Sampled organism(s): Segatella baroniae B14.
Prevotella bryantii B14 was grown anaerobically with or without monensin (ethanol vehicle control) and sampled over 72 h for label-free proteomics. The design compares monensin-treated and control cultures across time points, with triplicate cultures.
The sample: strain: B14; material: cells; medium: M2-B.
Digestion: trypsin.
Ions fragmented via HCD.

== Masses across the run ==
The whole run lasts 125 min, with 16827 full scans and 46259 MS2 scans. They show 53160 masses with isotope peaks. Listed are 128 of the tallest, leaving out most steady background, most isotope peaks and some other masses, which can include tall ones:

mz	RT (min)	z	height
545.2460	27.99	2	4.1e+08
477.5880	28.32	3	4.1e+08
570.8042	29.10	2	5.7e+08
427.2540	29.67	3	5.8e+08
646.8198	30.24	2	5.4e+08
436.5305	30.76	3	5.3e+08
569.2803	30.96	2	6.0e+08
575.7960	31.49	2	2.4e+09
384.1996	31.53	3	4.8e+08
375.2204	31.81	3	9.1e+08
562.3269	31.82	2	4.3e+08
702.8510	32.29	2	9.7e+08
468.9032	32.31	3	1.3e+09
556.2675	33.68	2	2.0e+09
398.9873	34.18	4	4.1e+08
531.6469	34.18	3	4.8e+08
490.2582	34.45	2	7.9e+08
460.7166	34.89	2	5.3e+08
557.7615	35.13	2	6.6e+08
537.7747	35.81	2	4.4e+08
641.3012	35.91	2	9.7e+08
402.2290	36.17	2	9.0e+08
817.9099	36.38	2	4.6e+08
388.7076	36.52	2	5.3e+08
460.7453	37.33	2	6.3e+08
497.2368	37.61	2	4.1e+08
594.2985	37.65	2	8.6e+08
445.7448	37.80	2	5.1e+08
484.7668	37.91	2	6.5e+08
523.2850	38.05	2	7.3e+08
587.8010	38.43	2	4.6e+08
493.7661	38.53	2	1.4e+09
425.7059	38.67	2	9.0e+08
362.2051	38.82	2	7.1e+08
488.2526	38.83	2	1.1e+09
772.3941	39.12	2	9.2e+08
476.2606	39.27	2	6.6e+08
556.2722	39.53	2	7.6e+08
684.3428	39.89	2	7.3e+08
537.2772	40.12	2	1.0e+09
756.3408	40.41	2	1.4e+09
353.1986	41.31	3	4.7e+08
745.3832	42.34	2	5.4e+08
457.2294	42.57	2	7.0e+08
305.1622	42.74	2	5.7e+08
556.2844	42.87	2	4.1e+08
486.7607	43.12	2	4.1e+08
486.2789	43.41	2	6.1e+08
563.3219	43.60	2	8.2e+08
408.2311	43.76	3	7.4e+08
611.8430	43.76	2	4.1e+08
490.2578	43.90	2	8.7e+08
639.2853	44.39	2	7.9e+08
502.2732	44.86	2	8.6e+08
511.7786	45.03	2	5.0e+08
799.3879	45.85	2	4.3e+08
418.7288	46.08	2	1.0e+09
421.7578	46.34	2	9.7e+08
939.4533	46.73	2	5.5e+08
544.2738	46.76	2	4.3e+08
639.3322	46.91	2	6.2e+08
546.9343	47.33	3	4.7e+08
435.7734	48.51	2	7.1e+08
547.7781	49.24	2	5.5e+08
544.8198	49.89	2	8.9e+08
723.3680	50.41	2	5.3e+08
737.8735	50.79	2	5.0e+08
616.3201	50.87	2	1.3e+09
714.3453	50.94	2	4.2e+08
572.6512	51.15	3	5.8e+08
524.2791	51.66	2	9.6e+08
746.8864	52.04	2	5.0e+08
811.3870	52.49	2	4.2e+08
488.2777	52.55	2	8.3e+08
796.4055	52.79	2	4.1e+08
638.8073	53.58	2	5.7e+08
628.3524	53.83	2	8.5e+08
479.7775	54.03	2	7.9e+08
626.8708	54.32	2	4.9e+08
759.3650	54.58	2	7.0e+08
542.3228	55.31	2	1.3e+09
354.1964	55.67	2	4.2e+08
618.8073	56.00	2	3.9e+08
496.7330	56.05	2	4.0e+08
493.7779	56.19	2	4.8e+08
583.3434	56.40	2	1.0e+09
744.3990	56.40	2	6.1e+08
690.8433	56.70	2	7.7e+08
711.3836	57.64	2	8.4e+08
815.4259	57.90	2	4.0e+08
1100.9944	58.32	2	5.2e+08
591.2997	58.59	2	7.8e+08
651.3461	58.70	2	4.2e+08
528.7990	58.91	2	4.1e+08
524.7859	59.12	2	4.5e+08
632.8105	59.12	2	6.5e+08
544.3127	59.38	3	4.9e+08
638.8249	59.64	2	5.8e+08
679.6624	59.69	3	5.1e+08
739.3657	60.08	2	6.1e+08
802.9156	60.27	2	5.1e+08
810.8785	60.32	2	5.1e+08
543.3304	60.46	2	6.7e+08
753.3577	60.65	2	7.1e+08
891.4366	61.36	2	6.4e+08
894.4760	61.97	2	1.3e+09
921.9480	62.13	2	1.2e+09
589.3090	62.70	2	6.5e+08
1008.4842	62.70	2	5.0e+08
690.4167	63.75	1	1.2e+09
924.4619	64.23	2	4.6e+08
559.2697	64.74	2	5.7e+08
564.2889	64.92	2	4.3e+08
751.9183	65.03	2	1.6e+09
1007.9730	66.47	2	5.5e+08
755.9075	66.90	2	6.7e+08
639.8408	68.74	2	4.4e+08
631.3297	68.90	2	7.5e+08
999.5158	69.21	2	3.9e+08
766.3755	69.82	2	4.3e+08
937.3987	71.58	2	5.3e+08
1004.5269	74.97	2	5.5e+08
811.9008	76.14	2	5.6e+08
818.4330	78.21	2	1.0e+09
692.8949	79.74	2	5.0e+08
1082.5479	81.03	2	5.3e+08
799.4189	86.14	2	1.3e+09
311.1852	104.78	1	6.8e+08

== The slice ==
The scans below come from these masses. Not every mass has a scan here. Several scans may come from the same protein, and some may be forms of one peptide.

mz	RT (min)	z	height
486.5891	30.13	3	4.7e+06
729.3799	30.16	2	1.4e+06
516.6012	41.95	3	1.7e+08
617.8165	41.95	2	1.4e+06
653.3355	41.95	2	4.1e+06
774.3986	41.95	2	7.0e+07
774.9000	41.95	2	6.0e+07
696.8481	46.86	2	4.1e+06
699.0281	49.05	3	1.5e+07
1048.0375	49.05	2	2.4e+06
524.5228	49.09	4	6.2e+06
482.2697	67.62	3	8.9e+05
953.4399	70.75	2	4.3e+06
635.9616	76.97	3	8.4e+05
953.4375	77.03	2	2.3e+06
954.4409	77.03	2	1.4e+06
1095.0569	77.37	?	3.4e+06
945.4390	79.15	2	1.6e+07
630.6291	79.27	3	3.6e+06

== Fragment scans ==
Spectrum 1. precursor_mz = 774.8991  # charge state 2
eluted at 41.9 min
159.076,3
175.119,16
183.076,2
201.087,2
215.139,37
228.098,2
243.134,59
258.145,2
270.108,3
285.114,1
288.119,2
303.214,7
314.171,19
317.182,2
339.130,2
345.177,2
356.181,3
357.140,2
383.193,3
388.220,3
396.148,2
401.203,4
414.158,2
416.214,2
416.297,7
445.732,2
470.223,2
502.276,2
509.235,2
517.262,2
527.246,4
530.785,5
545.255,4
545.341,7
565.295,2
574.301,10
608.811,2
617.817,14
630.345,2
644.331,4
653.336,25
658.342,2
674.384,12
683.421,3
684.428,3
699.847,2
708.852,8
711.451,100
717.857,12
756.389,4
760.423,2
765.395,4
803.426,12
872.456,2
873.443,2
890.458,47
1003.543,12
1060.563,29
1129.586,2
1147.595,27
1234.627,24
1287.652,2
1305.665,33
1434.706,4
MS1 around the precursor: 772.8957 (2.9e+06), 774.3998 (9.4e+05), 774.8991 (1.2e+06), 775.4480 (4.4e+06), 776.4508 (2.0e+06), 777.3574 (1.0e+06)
Explained peaks:
  159.076 internal AS
  175.119 y1+
  183.076 internal EA-H2O
  201.087 internal EA
  215.139 a2+
  243.134 b2+
  258.145 internal SGL
  270.108 internal EAS-H2O
  288.119 internal EAS
  303.214 y2+
  314.171 b3+
  345.177 internal SSGL
  383.193 b4-H2O+
  401.203 b4+
  416.297 y3+
  445.732 y7++
  470.223 b5-H2O+
  502.276 y8++
  517.262 a6+
  527.246 b6-H2O+
  530.785 y9++
  545.255 b6+
  545.341 y4+
  565.295 y10-H2O++
  574.301 y10++
  608.811 y11-H2O++
  617.817 y11++
  630.345 a7+
  644.331 y12-H2O++
  653.336 y12++
  658.342 b7+
  674.384 y5+
  708.852 y13-H2O++
  717.857 y13++
  765.395 p-H2O++
  803.426 y6+
  890.458 y7+
  1003.543 y8+
  1060.563 y9+
  1129.586 y10-H2O+
  1147.595 y10+
  1234.627 y11+
  1287.652 y12-H2O+
  1305.665 y12+
  1434.706 y13+
Peptide call: IEASSGLSEEEIKR picked at isotope +1
Estimated probability: 99%
Source protein: Chaperone protein DnaK (dnaK, D8DYF6, Segatella baroniae)

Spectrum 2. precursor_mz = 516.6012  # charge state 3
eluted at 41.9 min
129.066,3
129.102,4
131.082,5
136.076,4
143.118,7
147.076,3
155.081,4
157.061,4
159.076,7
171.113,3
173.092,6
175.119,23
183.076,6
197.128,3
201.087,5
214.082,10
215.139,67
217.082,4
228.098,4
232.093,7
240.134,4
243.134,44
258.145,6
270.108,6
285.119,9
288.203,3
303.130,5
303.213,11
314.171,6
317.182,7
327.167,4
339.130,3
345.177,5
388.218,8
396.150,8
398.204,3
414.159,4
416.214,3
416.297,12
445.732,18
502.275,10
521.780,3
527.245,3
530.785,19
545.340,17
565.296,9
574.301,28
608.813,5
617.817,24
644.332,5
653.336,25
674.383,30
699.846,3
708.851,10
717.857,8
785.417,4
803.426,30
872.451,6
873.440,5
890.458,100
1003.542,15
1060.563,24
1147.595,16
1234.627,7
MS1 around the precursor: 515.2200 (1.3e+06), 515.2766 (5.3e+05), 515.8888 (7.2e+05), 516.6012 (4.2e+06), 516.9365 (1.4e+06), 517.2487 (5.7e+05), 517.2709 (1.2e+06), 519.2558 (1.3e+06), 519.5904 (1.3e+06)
Explained peaks:
  131.082 internal AS-CO
  143.118 internal GL-CO
  159.076 internal AS
  171.113 internal GL
  173.092 internal EA-CO
  175.119 y1+
  183.076 internal EA-H2O
  201.087 internal EA
  214.082 internal SSG-H2O
  215.139 a2+
  217.082 internal SE
  232.093 internal SSG
  240.134 internal SGL-H2O
  243.134 b2+
  258.145 internal SGL
  303.130 internal ASSG
  303.213 y2+
  314.171 b3+
  345.177 internal SSGL
  416.297 y3+
  445.732 y7++
  502.275 y8++
  521.780 y9-H2O++
  527.245 b6-H2O+
  530.785 y9++
  545.340 y4+
  565.296 y10-H2O++
  574.301 y10++
  608.813 y11-H2O++
  617.817 y11++
  644.332 y12-H2O++
  653.336 y12++
  674.383 y5+
  708.851 y13-H2O++
  717.857 y13++
  785.417 y6-H2O+
  803.426 y6+
  872.451 y7-H2O+
  890.458 y7+
  1003.542 y8+
  1060.563 y9+
  1147.595 y10+
  1234.627 y11+
Peptide call: IEASSGLSEEEIKR
Estimated probability: 99%
Source protein: Chaperone protein DnaK (dnaK, D8DYF6, Segatella baroniae)

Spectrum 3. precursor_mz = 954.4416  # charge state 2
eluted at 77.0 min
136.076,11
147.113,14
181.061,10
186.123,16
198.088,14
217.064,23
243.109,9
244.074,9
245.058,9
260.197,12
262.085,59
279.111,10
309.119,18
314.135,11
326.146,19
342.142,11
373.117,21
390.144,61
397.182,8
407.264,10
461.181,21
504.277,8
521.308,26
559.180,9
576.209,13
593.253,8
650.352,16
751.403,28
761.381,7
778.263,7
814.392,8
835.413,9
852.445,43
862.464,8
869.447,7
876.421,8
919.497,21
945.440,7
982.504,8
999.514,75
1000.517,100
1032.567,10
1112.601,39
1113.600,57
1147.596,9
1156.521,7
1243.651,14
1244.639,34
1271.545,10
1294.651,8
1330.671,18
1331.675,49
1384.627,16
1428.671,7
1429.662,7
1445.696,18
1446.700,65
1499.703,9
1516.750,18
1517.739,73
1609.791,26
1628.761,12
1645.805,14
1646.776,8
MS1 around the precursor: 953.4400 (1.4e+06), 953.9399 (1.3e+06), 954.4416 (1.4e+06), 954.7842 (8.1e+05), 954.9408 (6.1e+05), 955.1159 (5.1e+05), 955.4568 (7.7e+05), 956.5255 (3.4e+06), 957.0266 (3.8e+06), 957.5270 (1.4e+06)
Explained peaks:
  147.113 y1+
  198.088 b2-CH4SO+
  243.109 internal NQ
  244.074 b2-H2O+
  245.058 b2-NH3+
  260.197 y2+
  262.085 b2+
  326.146 b3-CH4SO+
  373.117 b3-NH3+
  390.144 b3+
  397.182 b4-CH4SO+
  407.264 y3+
  461.181 b4+
  504.277 y4-NH3+
  521.308 y4+
  559.180 b5-NH3+
  576.209 b5+
  650.352 y5+
  751.403 y6+
  814.392 y14-NH3++
  835.413 y7-NH3+
  852.445 y7+
  999.514 y8+
  1000.517 y8+ isotope
  1112.601 y9+
  1113.600 y9+ isotope
  1330.671 y11+
  1331.675 y11+ isotope
  1428.671 y12-NH3+
  1445.696 y12+
  1446.700 y12+ isotope
  1499.703 y13-NH3+
Peptide call: M(+15.99)NQADSMIFTTENFLK picked at isotope +2
Estimated probability: 99%
Source protein: Chaperone protein DnaK (dnaK, D8DYF6, Segatella baroniae)

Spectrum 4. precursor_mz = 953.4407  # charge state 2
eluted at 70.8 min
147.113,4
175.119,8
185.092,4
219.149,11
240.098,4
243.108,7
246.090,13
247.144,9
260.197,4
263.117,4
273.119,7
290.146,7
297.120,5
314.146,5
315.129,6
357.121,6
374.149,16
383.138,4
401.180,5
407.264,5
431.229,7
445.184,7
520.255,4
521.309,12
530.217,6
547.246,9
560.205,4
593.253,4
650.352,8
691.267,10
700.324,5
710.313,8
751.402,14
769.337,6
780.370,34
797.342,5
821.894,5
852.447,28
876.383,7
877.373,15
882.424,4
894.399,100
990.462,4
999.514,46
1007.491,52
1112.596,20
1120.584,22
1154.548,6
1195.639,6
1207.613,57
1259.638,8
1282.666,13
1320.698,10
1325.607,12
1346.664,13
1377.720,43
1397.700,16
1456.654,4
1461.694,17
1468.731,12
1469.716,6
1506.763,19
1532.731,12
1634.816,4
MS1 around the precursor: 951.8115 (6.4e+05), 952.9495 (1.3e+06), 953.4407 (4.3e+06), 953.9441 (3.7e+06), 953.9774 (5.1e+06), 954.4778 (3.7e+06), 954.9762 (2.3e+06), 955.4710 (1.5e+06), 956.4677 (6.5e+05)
Explained peaks:
  147.113 y1+
  246.090 b2+
  260.197 y2+
  314.146 internal NQA
  315.129 internal QAD
  357.121 b3-NH3+
  374.149 b3+
  407.264 y3+
  445.184 b4+
  521.309 y4+
  650.352 y5+
  751.402 y6+
  821.894 y14-H2O++
  852.447 y7+
  999.514 y8+
  1112.596 y9+
  1195.639 y10-CH4SO+
  1259.638 y10+
  1282.666 y11-CH4SO+
  1346.664 y11+
  1397.700 y12-CH4SO+
  1461.694 y12+
  1468.731 y13-CH4SO+
  1532.731 y13+
Peptide call: MNQADSM(+15.99)IFTTENFLK
Estimated probability: 99%
Source protein: Chaperone protein DnaK (dnaK, D8DYF6, Segatella baroniae)
Looks chimeric with: SGQQEGLSIINPYMVDR, 2+, precursor 953.97. Ions: y1+ 175.119, b3+ 273.119, y2+ 290.146, b4+ 401.180, y4+ 520.255, b5+ 530.217, b7+ 700.324, y6+ 780.370, y8+ 1007.491, y9+ 1120.584, y10+ 1207.613, y11+ 1320.698, y12+ 1377.720, y13+ 1506.763, y14+ 1634.816

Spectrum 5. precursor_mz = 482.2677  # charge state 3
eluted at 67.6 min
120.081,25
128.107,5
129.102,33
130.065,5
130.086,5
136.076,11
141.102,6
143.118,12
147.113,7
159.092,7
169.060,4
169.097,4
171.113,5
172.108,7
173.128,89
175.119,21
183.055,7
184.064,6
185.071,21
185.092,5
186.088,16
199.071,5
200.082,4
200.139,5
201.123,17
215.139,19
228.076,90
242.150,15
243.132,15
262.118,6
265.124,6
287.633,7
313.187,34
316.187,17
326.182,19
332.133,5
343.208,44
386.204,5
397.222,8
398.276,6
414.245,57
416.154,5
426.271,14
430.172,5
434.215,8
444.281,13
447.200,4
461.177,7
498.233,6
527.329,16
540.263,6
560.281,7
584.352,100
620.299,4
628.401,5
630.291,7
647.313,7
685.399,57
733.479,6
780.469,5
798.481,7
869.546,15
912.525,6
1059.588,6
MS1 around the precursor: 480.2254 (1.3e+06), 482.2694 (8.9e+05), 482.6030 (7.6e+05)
Explained peaks:
  120.081 F immonium
  141.102 internal AP-CO
  143.118 internal IG-CO
  169.097 internal AP
  171.113 internal IG
  172.108 y3++
  173.128 a2+
  175.119 y1+
  186.088 internal GQ
  201.123 b2+
  215.139 internal LT
  242.150 internal GIA
  262.118 internal FN
  326.182 y3-NH3+
  343.208 y3+
  386.204 b4+
  397.222 y4-NH3+
  414.245 y4+
  447.200 internal GQFN
  527.329 y5+
  584.352 y6+
  630.291 b6-NH3+
  647.313 b6+
  685.399 y7+
  780.469 y8-H2O+
  798.481 y8+
  912.525 y9+
  1059.588 y10+
Peptide call: SIGQFNLTGIAPAR
Estimated probability: 99%
Source protein: Chaperone protein DnaK (dnaK, D8DYF6, Segatella baroniae)

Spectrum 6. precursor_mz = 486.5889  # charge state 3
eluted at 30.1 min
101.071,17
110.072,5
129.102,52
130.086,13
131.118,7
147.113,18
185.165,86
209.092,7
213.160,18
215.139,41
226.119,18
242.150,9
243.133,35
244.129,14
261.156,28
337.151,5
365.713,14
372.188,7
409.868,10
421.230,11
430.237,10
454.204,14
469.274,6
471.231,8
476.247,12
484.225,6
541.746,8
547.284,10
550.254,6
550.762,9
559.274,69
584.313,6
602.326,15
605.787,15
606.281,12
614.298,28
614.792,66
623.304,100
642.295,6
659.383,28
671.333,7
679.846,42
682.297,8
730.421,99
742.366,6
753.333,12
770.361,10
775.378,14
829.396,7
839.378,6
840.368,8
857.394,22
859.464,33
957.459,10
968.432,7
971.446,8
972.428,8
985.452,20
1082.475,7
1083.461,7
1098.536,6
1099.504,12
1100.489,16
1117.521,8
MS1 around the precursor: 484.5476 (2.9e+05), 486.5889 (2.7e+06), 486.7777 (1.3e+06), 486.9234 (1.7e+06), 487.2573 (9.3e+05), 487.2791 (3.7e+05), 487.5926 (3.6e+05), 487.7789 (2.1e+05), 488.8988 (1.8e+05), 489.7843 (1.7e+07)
Explained peaks:
  101.071 Q immonium
  129.102 y1-H2O+
  130.086 y1-NH3+
  147.113 y1+
  185.165 a2+
  213.160 b2+
  242.150 internal LQ
  244.129 y2-NH3+
  261.156 y2+
  372.188 y3-NH3+
  471.231 internal QGER
  476.247 y4+
  547.284 y5+
  550.762 y10-NH3++
  559.274 y10++
  614.298 y11-H2O++
  614.792 y11-NH3++
  623.304 y11++
  671.333 y12-NH3++
  679.846 y12++
  775.378 y7+
Peptide call: VLQGERPMASQNK
Estimated probability: 99%
Source protein: Chaperone protein DnaK (dnaK, D8DYF6, Segatella baroniae)

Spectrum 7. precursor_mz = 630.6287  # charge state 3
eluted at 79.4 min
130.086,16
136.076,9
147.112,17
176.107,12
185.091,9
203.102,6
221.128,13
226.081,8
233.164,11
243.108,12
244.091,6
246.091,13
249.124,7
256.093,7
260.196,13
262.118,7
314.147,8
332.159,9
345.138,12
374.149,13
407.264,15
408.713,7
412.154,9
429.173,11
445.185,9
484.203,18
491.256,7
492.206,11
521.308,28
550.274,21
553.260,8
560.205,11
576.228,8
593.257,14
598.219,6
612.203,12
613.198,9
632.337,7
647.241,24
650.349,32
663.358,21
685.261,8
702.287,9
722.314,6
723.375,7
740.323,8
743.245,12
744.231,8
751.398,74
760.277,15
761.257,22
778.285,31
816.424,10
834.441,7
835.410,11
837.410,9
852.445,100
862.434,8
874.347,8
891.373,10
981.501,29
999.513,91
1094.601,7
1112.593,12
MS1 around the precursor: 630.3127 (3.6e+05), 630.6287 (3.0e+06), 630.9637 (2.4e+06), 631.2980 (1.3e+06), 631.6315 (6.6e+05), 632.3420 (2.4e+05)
Compared with scan 4, the neutral mass is about 16.00 Da lighter. The peaks in common include scan 4's y2+, y3+, y4+, y5+, y6+, y7+, y8+ and y9+.
Explained peaks:
  130.086 y1-NH3+
  147.112 y1+
  185.091 internal TT-H2O
  203.102 internal TT
  221.128 internal FT-CO
  226.081 internal EN-H2O
  243.108 internal NQ
  244.091 internal EN
  246.091 b2+
  249.124 internal FT
  260.196 y2+
  262.118 internal NF
  314.147 internal NQA
  345.138 internal TEN
  374.149 b3+
  407.264 y3+
  429.173 internal NQAD
  445.185 b4+
  491.256 y8-H2O++
  492.206 internal TENF
  521.308 y4+
  632.337 y5-H2O+
  647.241 b6+
  650.349 y5+
  751.398 y6+
  760.277 b7-H2O+
  761.257 b7-NH3+
  778.285 b7+
  834.441 y7-H2O+
  852.445 y7+
  874.347 b8-NH3+
  891.373 b8+
  981.501 y8-H2O+
  999.513 y8+
  1112.593 y9+
Peptide call: MNQADSMIFTTENFLK
Estimated probability: 99%
Source protein: Chaperone protein DnaK (dnaK, D8DYF6, Segatella baroniae)

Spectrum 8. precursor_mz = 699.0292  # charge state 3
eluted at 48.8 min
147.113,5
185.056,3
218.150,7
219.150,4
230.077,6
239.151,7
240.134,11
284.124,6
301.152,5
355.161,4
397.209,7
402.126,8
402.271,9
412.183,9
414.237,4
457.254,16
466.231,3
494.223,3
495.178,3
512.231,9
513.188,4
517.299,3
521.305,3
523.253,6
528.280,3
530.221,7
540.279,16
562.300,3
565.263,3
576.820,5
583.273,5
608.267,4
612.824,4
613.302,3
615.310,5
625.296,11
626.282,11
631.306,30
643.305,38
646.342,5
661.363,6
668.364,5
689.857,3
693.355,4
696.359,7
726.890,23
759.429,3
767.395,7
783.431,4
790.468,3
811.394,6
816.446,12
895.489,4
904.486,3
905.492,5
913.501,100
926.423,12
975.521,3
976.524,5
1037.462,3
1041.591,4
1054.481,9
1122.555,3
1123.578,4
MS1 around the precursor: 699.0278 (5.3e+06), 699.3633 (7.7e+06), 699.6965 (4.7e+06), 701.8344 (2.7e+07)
Explained peaks:
  147.113 y1+
  218.150 y2+
  230.077 b2+
  284.124 internal PAD
  301.152 internal GDK
  397.209 internal IPAD
  402.126 b4+
  402.271 y4+
  412.183 internal PADQ
  414.237 internal GDKI
  457.254 y9++
  517.299 y5+
  521.305 y10++
  530.221 b5+
  540.279 internal PADQK
  576.820 y11-NH3++
  583.273 b11-NH3++
  615.310 a6+
  625.296 b6-H2O+
  626.282 b6-NH3+
  643.305 b6+
  646.342 y6+
  693.355 p-NH3+++
  726.890 y14++
  759.429 y7+
  783.431 y15++
  811.394 b8+
  816.446 y8+
  895.489 y9-H2O+
  913.501 y9+
  926.423 b9+
  1037.462 b10-NH3+
  1041.591 y10+
  1054.481 b10+
Peptide call: DNGDKIPADQKPGIEDALAK
Estimated probability: 99%
Source protein: Chaperone protein DnaK (dnaK, D8DYF6, Segatella baroniae)

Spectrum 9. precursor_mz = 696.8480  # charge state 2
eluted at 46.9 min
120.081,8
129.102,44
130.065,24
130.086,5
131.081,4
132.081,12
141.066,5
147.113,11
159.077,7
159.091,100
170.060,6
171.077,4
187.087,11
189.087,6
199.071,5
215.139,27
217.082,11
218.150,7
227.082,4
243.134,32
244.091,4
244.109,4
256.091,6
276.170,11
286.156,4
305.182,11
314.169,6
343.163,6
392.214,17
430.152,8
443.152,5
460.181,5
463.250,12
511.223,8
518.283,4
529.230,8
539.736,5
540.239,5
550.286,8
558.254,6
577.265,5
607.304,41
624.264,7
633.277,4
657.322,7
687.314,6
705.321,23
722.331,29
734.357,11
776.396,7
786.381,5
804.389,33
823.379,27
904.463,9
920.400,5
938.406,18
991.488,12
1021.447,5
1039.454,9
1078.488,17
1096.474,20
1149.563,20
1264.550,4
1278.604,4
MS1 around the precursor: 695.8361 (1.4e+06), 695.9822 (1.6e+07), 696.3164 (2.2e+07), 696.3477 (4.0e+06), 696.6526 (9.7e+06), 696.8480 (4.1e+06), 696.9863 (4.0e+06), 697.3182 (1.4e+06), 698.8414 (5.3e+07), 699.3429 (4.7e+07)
Explained peaks:
  129.102 y1-H2O+
  130.086 y1-NH3+
  147.113 y1+
  215.139 a2+
  243.134 b2+
  314.169 b3+
  518.283 y4+
  734.357 y6+
  904.463 y8+
  991.488 y9+
  1149.563 y11+
  1278.604 y12+
Peptide call: IEASSGLSEEEIK picked at isotope +1
Estimated probability: 99%
Source protein: Chaperone protein DnaK (dnaK, D8DYF6, Segatella baroniae)

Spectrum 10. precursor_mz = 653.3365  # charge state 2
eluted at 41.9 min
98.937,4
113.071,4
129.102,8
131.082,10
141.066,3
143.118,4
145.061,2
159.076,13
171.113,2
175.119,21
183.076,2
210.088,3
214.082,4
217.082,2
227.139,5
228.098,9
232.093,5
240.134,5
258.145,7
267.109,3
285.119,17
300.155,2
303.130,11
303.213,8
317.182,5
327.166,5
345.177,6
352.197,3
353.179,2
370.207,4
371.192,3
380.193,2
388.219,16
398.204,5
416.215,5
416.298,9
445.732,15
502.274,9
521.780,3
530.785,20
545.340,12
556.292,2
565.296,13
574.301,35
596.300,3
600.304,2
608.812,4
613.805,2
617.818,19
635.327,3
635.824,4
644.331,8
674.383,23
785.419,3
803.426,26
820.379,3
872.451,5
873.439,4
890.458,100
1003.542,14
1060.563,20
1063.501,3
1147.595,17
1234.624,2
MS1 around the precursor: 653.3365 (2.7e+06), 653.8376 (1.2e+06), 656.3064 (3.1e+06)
Compared with scan 2, the neutral mass is about 242.12 Da lighter. The two peak together, so the shorter may have broken off the longer in the ion source. The peaks in common include scan 2's y8+, y8++, y9+, y9++, y10+, y10++, y11+ and y11++.
Explained peaks:
  131.082 a2+
  141.066 b2-H2O+
  143.118 internal GL-CO
  145.061 internal SG
  159.076 b2+
  171.113 internal GL
  175.119 y1+
  214.082 internal SSG-H2O
  217.082 internal SE
  228.098 b3-H2O+
  232.093 internal SSG
  240.134 internal SGL-H2O
  258.145 internal SGL
  285.119 b4-H2O+
  303.130 b4+
  303.213 y2+
  345.177 internal SSGL
  388.219 a5+
  398.204 b5-H2O+
  416.215 b5+
  416.298 y3+
  445.732 y7++
  502.274 y8++
  521.780 y9-H2O++
  530.785 y9++
  545.340 y4+
  565.296 y10-H2O++
  574.301 y10++
  608.812 y11-H2O++
  617.818 y11++
  644.331 p-H2O++
  674.383 y5+
  785.419 y6-H2O+
  803.426 y6+
  872.451 y7-H2O+
  873.439 y7-NH3+
  890.458 y7+
  1003.542 y8+
  1060.563 y9+
  1147.595 y10+
  1234.624 y11+
Peptide call: ASSGLSEEEIKR
Estimated probability: 99%
Source protein: Chaperone protein DnaK (dnaK, D8DYF6, Segatella baroniae)

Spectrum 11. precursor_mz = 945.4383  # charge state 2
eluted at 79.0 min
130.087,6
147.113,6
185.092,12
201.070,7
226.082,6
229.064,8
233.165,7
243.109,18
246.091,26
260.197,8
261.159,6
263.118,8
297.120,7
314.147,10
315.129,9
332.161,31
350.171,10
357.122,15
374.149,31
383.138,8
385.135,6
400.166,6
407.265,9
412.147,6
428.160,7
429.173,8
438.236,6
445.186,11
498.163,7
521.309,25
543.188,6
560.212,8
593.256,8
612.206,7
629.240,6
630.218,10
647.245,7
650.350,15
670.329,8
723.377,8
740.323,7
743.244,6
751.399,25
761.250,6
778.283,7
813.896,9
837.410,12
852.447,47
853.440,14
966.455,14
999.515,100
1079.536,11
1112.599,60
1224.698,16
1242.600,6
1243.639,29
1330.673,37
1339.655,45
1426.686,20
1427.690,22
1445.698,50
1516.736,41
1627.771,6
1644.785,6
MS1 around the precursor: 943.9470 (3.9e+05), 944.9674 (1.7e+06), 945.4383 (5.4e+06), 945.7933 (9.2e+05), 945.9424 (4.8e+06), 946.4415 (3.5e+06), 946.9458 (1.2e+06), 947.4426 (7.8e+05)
Same neutral mass as scan 7, in a different charge state and at about the same time. The peaks in common include that scan's y2+, y3+, y4+, y5+, y6+, y7+, y8+ and y9+.
Explained peaks:
  130.087 y1-NH3+
  147.113 y1+
  229.064 b2-NH3+
  233.165 internal IF-CO
  243.109 internal NQ
  246.091 b2+
  260.197 y2+
  261.159 internal IF
  314.147 internal NQA
  315.129 internal QAD
  332.161 internal FTT-H2O
  350.171 internal FTT
  357.122 b3-NH3+
  374.149 b3+
  407.265 y3+
  428.160 b4-NH3+
  429.173 internal NQAD
  445.186 b4+
  521.309 y4+
  543.188 b5-NH3+
  560.212 b5+
  629.240 b6-H2O+
  630.218 b6-NH3+
  647.245 b6+
  650.350 y5+
  751.399 y6+
  778.283 b7+
  813.896 y14-H2O++
  852.447 y7+
  999.515 y8+
  1112.599 y9+
  1243.639 y10+
  1330.673 y11+
  1427.690 y12-H2O+
  1445.698 y12+
  1516.736 y13+
  1627.771 y14-NH3+
  1644.785 y14+
Peptide call: MNQADSMIFTTENFLK
Estimated probability: 99%
Source protein: Chaperone protein DnaK (dnaK, D8DYF6, Segatella baroniae)

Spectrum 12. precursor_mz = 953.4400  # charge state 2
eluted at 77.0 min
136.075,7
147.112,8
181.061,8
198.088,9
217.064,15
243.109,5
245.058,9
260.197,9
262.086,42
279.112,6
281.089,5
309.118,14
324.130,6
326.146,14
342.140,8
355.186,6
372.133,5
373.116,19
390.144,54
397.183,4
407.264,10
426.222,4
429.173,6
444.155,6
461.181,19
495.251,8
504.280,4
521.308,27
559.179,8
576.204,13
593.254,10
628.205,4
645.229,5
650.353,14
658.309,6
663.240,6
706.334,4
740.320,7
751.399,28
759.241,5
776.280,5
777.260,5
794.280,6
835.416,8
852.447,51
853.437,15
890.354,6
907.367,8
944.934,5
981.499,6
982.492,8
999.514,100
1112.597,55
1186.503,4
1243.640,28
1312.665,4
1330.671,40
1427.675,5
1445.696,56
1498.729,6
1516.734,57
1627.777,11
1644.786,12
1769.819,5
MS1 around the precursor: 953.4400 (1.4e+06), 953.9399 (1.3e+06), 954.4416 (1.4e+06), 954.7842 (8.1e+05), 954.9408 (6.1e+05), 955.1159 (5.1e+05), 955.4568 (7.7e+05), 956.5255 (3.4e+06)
Same precursor as scan 4, but 6 min later. A modification may sit on another residue here, which would move the fragments between the two sites. The peaks in common include scan 4's y2+, y3+, y4+, y5+, y6+, y7+, y8+ and y9+.
Explained peaks:
  147.112 y1+
  198.088 b2-CH4SO+
  243.109 internal NQ
  245.058 b2-NH3+
  260.197 y2+
  262.086 b2+
  326.146 b3-CH4SO+
  372.133 b3-H2O+
  373.116 b3-NH3+
  390.144 b3+
  397.183 b4-CH4SO+
  407.264 y3+
  429.173 internal NQAD
  444.155 b4-NH3+
  461.181 b4+
  504.280 y4-NH3+
  521.308 y4+
  559.179 b5-NH3+
  576.204 b5+
  645.229 b6-H2O+
  650.353 y5+
  663.240 b6+
  751.399 y6+
  777.260 b7-NH3+
  794.280 b7+
  835.416 y7-NH3+
  852.447 y7+
  907.367 b8+
  944.934 p-NH3++
  981.499 y8-H2O+
  982.492 y8-NH3+
  999.514 y8+
  1112.597 y9+
  1243.640 y10+
  1312.665 y11-H2O+
  1330.671 y11+
  1427.675 y12-H2O+
  1445.696 y12+
  1498.729 y13-H2O+
  1516.734 y13+
  1627.777 y14-NH3+
  1644.786 y14+
Peptide call: M(+15.99)NQADSMIFTTENFLK
Estimated probability: 99%
Source protein: Chaperone protein DnaK (dnaK, D8DYF6, Segatella baroniae)

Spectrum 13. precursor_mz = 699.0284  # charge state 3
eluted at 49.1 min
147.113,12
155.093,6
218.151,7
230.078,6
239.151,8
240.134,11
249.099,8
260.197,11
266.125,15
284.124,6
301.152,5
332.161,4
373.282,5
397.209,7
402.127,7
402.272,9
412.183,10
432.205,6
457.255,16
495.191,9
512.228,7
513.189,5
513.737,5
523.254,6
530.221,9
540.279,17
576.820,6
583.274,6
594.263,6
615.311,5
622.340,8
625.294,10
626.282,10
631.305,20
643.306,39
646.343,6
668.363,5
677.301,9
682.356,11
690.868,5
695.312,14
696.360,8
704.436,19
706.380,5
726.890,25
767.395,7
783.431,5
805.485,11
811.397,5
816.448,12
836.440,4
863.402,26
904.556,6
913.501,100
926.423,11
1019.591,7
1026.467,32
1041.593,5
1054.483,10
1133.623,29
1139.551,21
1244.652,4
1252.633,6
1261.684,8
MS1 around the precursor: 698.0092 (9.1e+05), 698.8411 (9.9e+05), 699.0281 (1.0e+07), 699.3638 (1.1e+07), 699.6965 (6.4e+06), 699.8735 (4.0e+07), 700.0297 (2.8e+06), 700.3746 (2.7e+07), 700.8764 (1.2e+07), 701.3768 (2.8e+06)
Same precursor as scan 8 and at about the same time. Recurring here: that scan's y4+, y6+, y8+, y9+, y9++, y10+, y14++ and y15++.
Explained peaks:
  147.113 y1+
  218.151 y2+
  230.078 b2+
  284.124 internal PAD
  301.152 internal GDK
  397.209 internal IPAD
  402.127 b4+
  402.272 y4+
  412.183 internal PADQ
  457.255 y9++
  530.221 b5+
  540.279 internal PADQK
  576.820 y11-NH3++
  583.274 b11-NH3++
  615.311 a6+
  625.294 b6-H2O+
  626.282 b6-NH3+
  643.306 b6+
  646.343 y6+
  726.890 y14++
  783.431 y15++
  811.397 b8+
  816.448 y8+
  913.501 y9+
  926.423 b9+
  1041.593 y10+
  1054.483 b10+
Peptide call: DNGDKIPADQKPGIEDALAK
Estimated probability: 99%
Source protein: Chaperone protein DnaK (dnaK, D8DYF6, Segatella baroniae)
Looks chimeric with: HQNDVTPAYIIK, 2+, precursor 699.87. Ions: y2+ 260.197, b2+ 266.125, y3+ 373.282, b5+ 594.263, b6+ 695.312, y6+ 704.436, y7+ 805.485, b8+ 863.402, y8+ 904.556, b9+ 1026.467, y10+ 1133.623, b10+ 1139.551, b11+ 1252.633, y11+ 1261.684

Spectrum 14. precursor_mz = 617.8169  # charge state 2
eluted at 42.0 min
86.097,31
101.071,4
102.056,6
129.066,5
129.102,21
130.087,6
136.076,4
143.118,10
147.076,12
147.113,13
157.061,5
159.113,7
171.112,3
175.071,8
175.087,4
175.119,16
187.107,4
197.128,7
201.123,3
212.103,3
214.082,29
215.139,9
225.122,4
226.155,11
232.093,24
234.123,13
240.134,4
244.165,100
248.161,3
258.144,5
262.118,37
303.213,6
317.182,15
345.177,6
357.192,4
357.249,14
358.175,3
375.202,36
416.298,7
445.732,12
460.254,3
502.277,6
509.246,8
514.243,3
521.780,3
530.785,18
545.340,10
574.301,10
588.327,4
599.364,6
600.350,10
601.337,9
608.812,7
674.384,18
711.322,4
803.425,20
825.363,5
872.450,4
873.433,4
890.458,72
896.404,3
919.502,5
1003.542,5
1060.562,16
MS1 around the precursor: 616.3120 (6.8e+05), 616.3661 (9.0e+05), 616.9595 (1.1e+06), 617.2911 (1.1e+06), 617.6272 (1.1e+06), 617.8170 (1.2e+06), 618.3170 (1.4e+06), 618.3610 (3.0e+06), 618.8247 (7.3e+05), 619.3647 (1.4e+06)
Compared with scan 10, the neutral mass is about 71.04 Da lighter. The two peak together, so the shorter may have broken off the longer in the ion source. Shared peaks include that scan's y6+, y7+, y7++, y8+, y8++, y9+, y9++ and y10++. Moved by the same mass: scan 10's b4+ to 232.093 (b3+ here), b5+ to 345.177 (b4+ here).
Explained peaks:
  86.097 L/I immonium
  102.056 E immonium
  143.118 internal GL-CO
  147.076 a2+
  157.061 b2-H2O+
  171.112 internal GL
  175.071 b2+
  175.119 y1+
  201.123 internal LS
  214.082 b3-H2O+
  232.093 b3+
  240.134 internal SGL-H2O
  258.144 internal SGL
  303.213 y2+
  317.182 a4+
  345.177 b4+
  416.298 y3+
  445.732 y7++
  502.277 y8++
  521.780 y9-H2O++
  530.785 y9++
  545.340 y4+
  574.301 y10++
  608.812 p-H2O++
  674.384 y5+
  803.425 y6+
  872.450 y7-H2O+
  873.433 y7-NH3+
  890.458 y7+
  1003.542 y8+
  1060.562 y9+
Peptide call: SSGLSEEEIKR
Estimated probability: 99%
Source protein: Chaperone protein DnaK (dnaK, D8DYF6, Segatella baroniae)

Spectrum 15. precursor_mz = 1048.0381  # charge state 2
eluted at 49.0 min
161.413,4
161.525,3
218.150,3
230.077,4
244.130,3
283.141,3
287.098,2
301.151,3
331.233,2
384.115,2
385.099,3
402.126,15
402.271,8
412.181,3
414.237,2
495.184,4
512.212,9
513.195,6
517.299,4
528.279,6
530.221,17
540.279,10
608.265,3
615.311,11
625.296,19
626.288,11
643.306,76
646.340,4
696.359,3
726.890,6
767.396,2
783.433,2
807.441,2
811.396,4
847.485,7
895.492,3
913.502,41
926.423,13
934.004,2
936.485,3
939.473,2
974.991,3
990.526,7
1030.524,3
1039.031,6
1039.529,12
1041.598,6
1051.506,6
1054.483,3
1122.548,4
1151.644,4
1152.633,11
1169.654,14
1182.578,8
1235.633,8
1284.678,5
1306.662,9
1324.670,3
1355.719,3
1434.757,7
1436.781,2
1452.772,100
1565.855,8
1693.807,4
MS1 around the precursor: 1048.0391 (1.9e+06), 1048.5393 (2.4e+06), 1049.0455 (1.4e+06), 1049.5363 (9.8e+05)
Same neutral mass as scan 13, at another charge and at about the same time. Shared peaks include scan 13's b10+, y2+, y4+, y6+, y9+, y10+, y14++ and y15++.
Explained peaks:
  218.150 y2+
  230.077 b2+
  244.130 internal DK
  287.098 b3+
  301.151 internal GDK
  331.233 y3+
  384.115 b4-H2O+
  385.099 b4-NH3+
  402.126 b4+
  402.271 y4+
  412.181 internal PADQ
  414.237 internal GDKI
  512.212 b5-H2O+
  513.195 b5-NH3+
  517.299 y5+
  530.221 b5+
  540.279 internal PADQK
  615.311 a6+
  625.296 b6-H2O+
  643.306 b6+
  646.340 y6+
  726.890 y14++
  783.433 y15++
  811.396 b8+
  847.485 y16++
  895.492 y9-H2O+
  913.502 y9+
  926.423 b9+
  939.473 b18++
  974.991 b19++
  990.526 y19++
  1039.031 p-H2O++
  1039.529 p-NH3++
  1041.598 y10+
  1054.483 b10+
  1151.644 y11-H2O+
  1152.633 y11-NH3+
  1169.654 y11+
  1182.578 b11+
  1284.678 y12+
  1355.719 y13+
  1434.757 y14-H2O+
  1452.772 y14+
  1565.855 y15+
  1693.807 b16+
Peptide call: DNGDKIPADQKPGIEDALAK
Estimated probability: 99%
Source protein: Chaperone protein DnaK (dnaK, D8DYF6, Segatella baroniae)

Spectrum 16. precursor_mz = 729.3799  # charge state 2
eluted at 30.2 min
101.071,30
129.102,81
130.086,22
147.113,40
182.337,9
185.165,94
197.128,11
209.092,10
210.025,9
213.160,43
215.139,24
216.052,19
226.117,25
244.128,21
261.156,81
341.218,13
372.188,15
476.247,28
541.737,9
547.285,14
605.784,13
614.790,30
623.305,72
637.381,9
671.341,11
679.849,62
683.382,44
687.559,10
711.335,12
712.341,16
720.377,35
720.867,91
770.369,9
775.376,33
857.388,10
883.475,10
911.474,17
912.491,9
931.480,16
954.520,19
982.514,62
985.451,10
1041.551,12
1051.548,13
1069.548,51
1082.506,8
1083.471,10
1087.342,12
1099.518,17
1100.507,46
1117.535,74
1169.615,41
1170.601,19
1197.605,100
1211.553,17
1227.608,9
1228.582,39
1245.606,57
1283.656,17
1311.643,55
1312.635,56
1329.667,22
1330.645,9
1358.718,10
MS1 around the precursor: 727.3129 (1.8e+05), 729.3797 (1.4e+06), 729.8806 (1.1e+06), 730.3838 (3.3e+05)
Same neutral mass as scan 6, at another charge and at about the same time. Shared peaks include that scan's b2+, y1+, y2+, y4+, y5+, y7+, y11++ and y12++.
Explained peaks:
  101.071 Q immonium
  129.102 y1-H2O+
  130.086 y1-NH3+
  147.113 y1+
  185.165 a2+
  213.160 b2+
  244.128 y2-NH3+
  261.156 y2+
  341.218 b3+
  372.188 y3-NH3+
  476.247 y4+
  547.285 y5+
  614.790 y11-NH3++
  623.305 y11++
  671.341 y12-NH3++
  679.849 y12++
  683.382 b6+
  720.377 p-H2O++
  720.867 p-NH3++
  775.376 y7+
  911.474 b8+
  931.480 y8+
  954.520 a9+
  982.514 b9+
  1041.551 a10+
  1069.548 b10+
  1100.507 y10-NH3+
  1117.535 y10+
  1169.615 a11+
  1197.605 b11+
  1228.582 y11-NH3+
  1245.606 y11+
  1283.656 a12+
  1311.643 b12+
  1312.635 b12+ isotope
Peptide call: VLQGERPMASQNK
Estimated probability: 99%
Source protein: Chaperone protein DnaK (dnaK, D8DYF6, Segatella baroniae)

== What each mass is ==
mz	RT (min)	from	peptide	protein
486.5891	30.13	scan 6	VLQGERPMASQNK	dnaK
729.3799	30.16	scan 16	VLQGERPMASQNK	dnaK
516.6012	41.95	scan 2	IEASSGLSEEEIKR	dnaK
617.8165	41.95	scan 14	SSGLSEEEIKR	dnaK
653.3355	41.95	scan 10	ASSGLSEEEIKR	dnaK
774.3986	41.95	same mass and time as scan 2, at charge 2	IEASSGLSEEEIKR	dnaK
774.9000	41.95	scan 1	IEASSGLSEEEIKR picked at isotope +1	dnaK
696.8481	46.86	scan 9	IEASSGLSEEEIK picked at isotope +1	dnaK
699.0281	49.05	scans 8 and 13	DNGDKIPADQKPGIEDALAK	dnaK
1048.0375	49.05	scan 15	DNGDKIPADQKPGIEDALAK	dnaK
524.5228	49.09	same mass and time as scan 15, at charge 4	DNGDKIPADQKPGIEDALAK	dnaK
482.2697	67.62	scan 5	SIGQFNLTGIAPAR	dnaK
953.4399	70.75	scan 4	MNQADSM(+15.99)IFTTENFLK	dnaK
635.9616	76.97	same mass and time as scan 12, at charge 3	M(+15.99)NQADSMIFTTENFLK	dnaK
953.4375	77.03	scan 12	M(+15.99)NQADSMIFTTENFLK	dnaK
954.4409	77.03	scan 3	M(+15.99)NQADSMIFTTENFLK picked at isotope +2	dnaK
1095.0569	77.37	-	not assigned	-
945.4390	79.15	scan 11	MNQADSMIFTTENFLK	dnaK
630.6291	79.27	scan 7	MNQADSMIFTTENFLK	dnaK

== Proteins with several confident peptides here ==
- Scans 1, 2, 3, 4, 5, 6, 7, 8, 9, 10, 11, 12, 13, 14, 15 and 16: 8 peptides of Chaperone protein DnaK (dnaK, D8DYF6, Segatella baroniae). These scans cover residues 435-461, 496-509 and 531-566 of its 633 residues.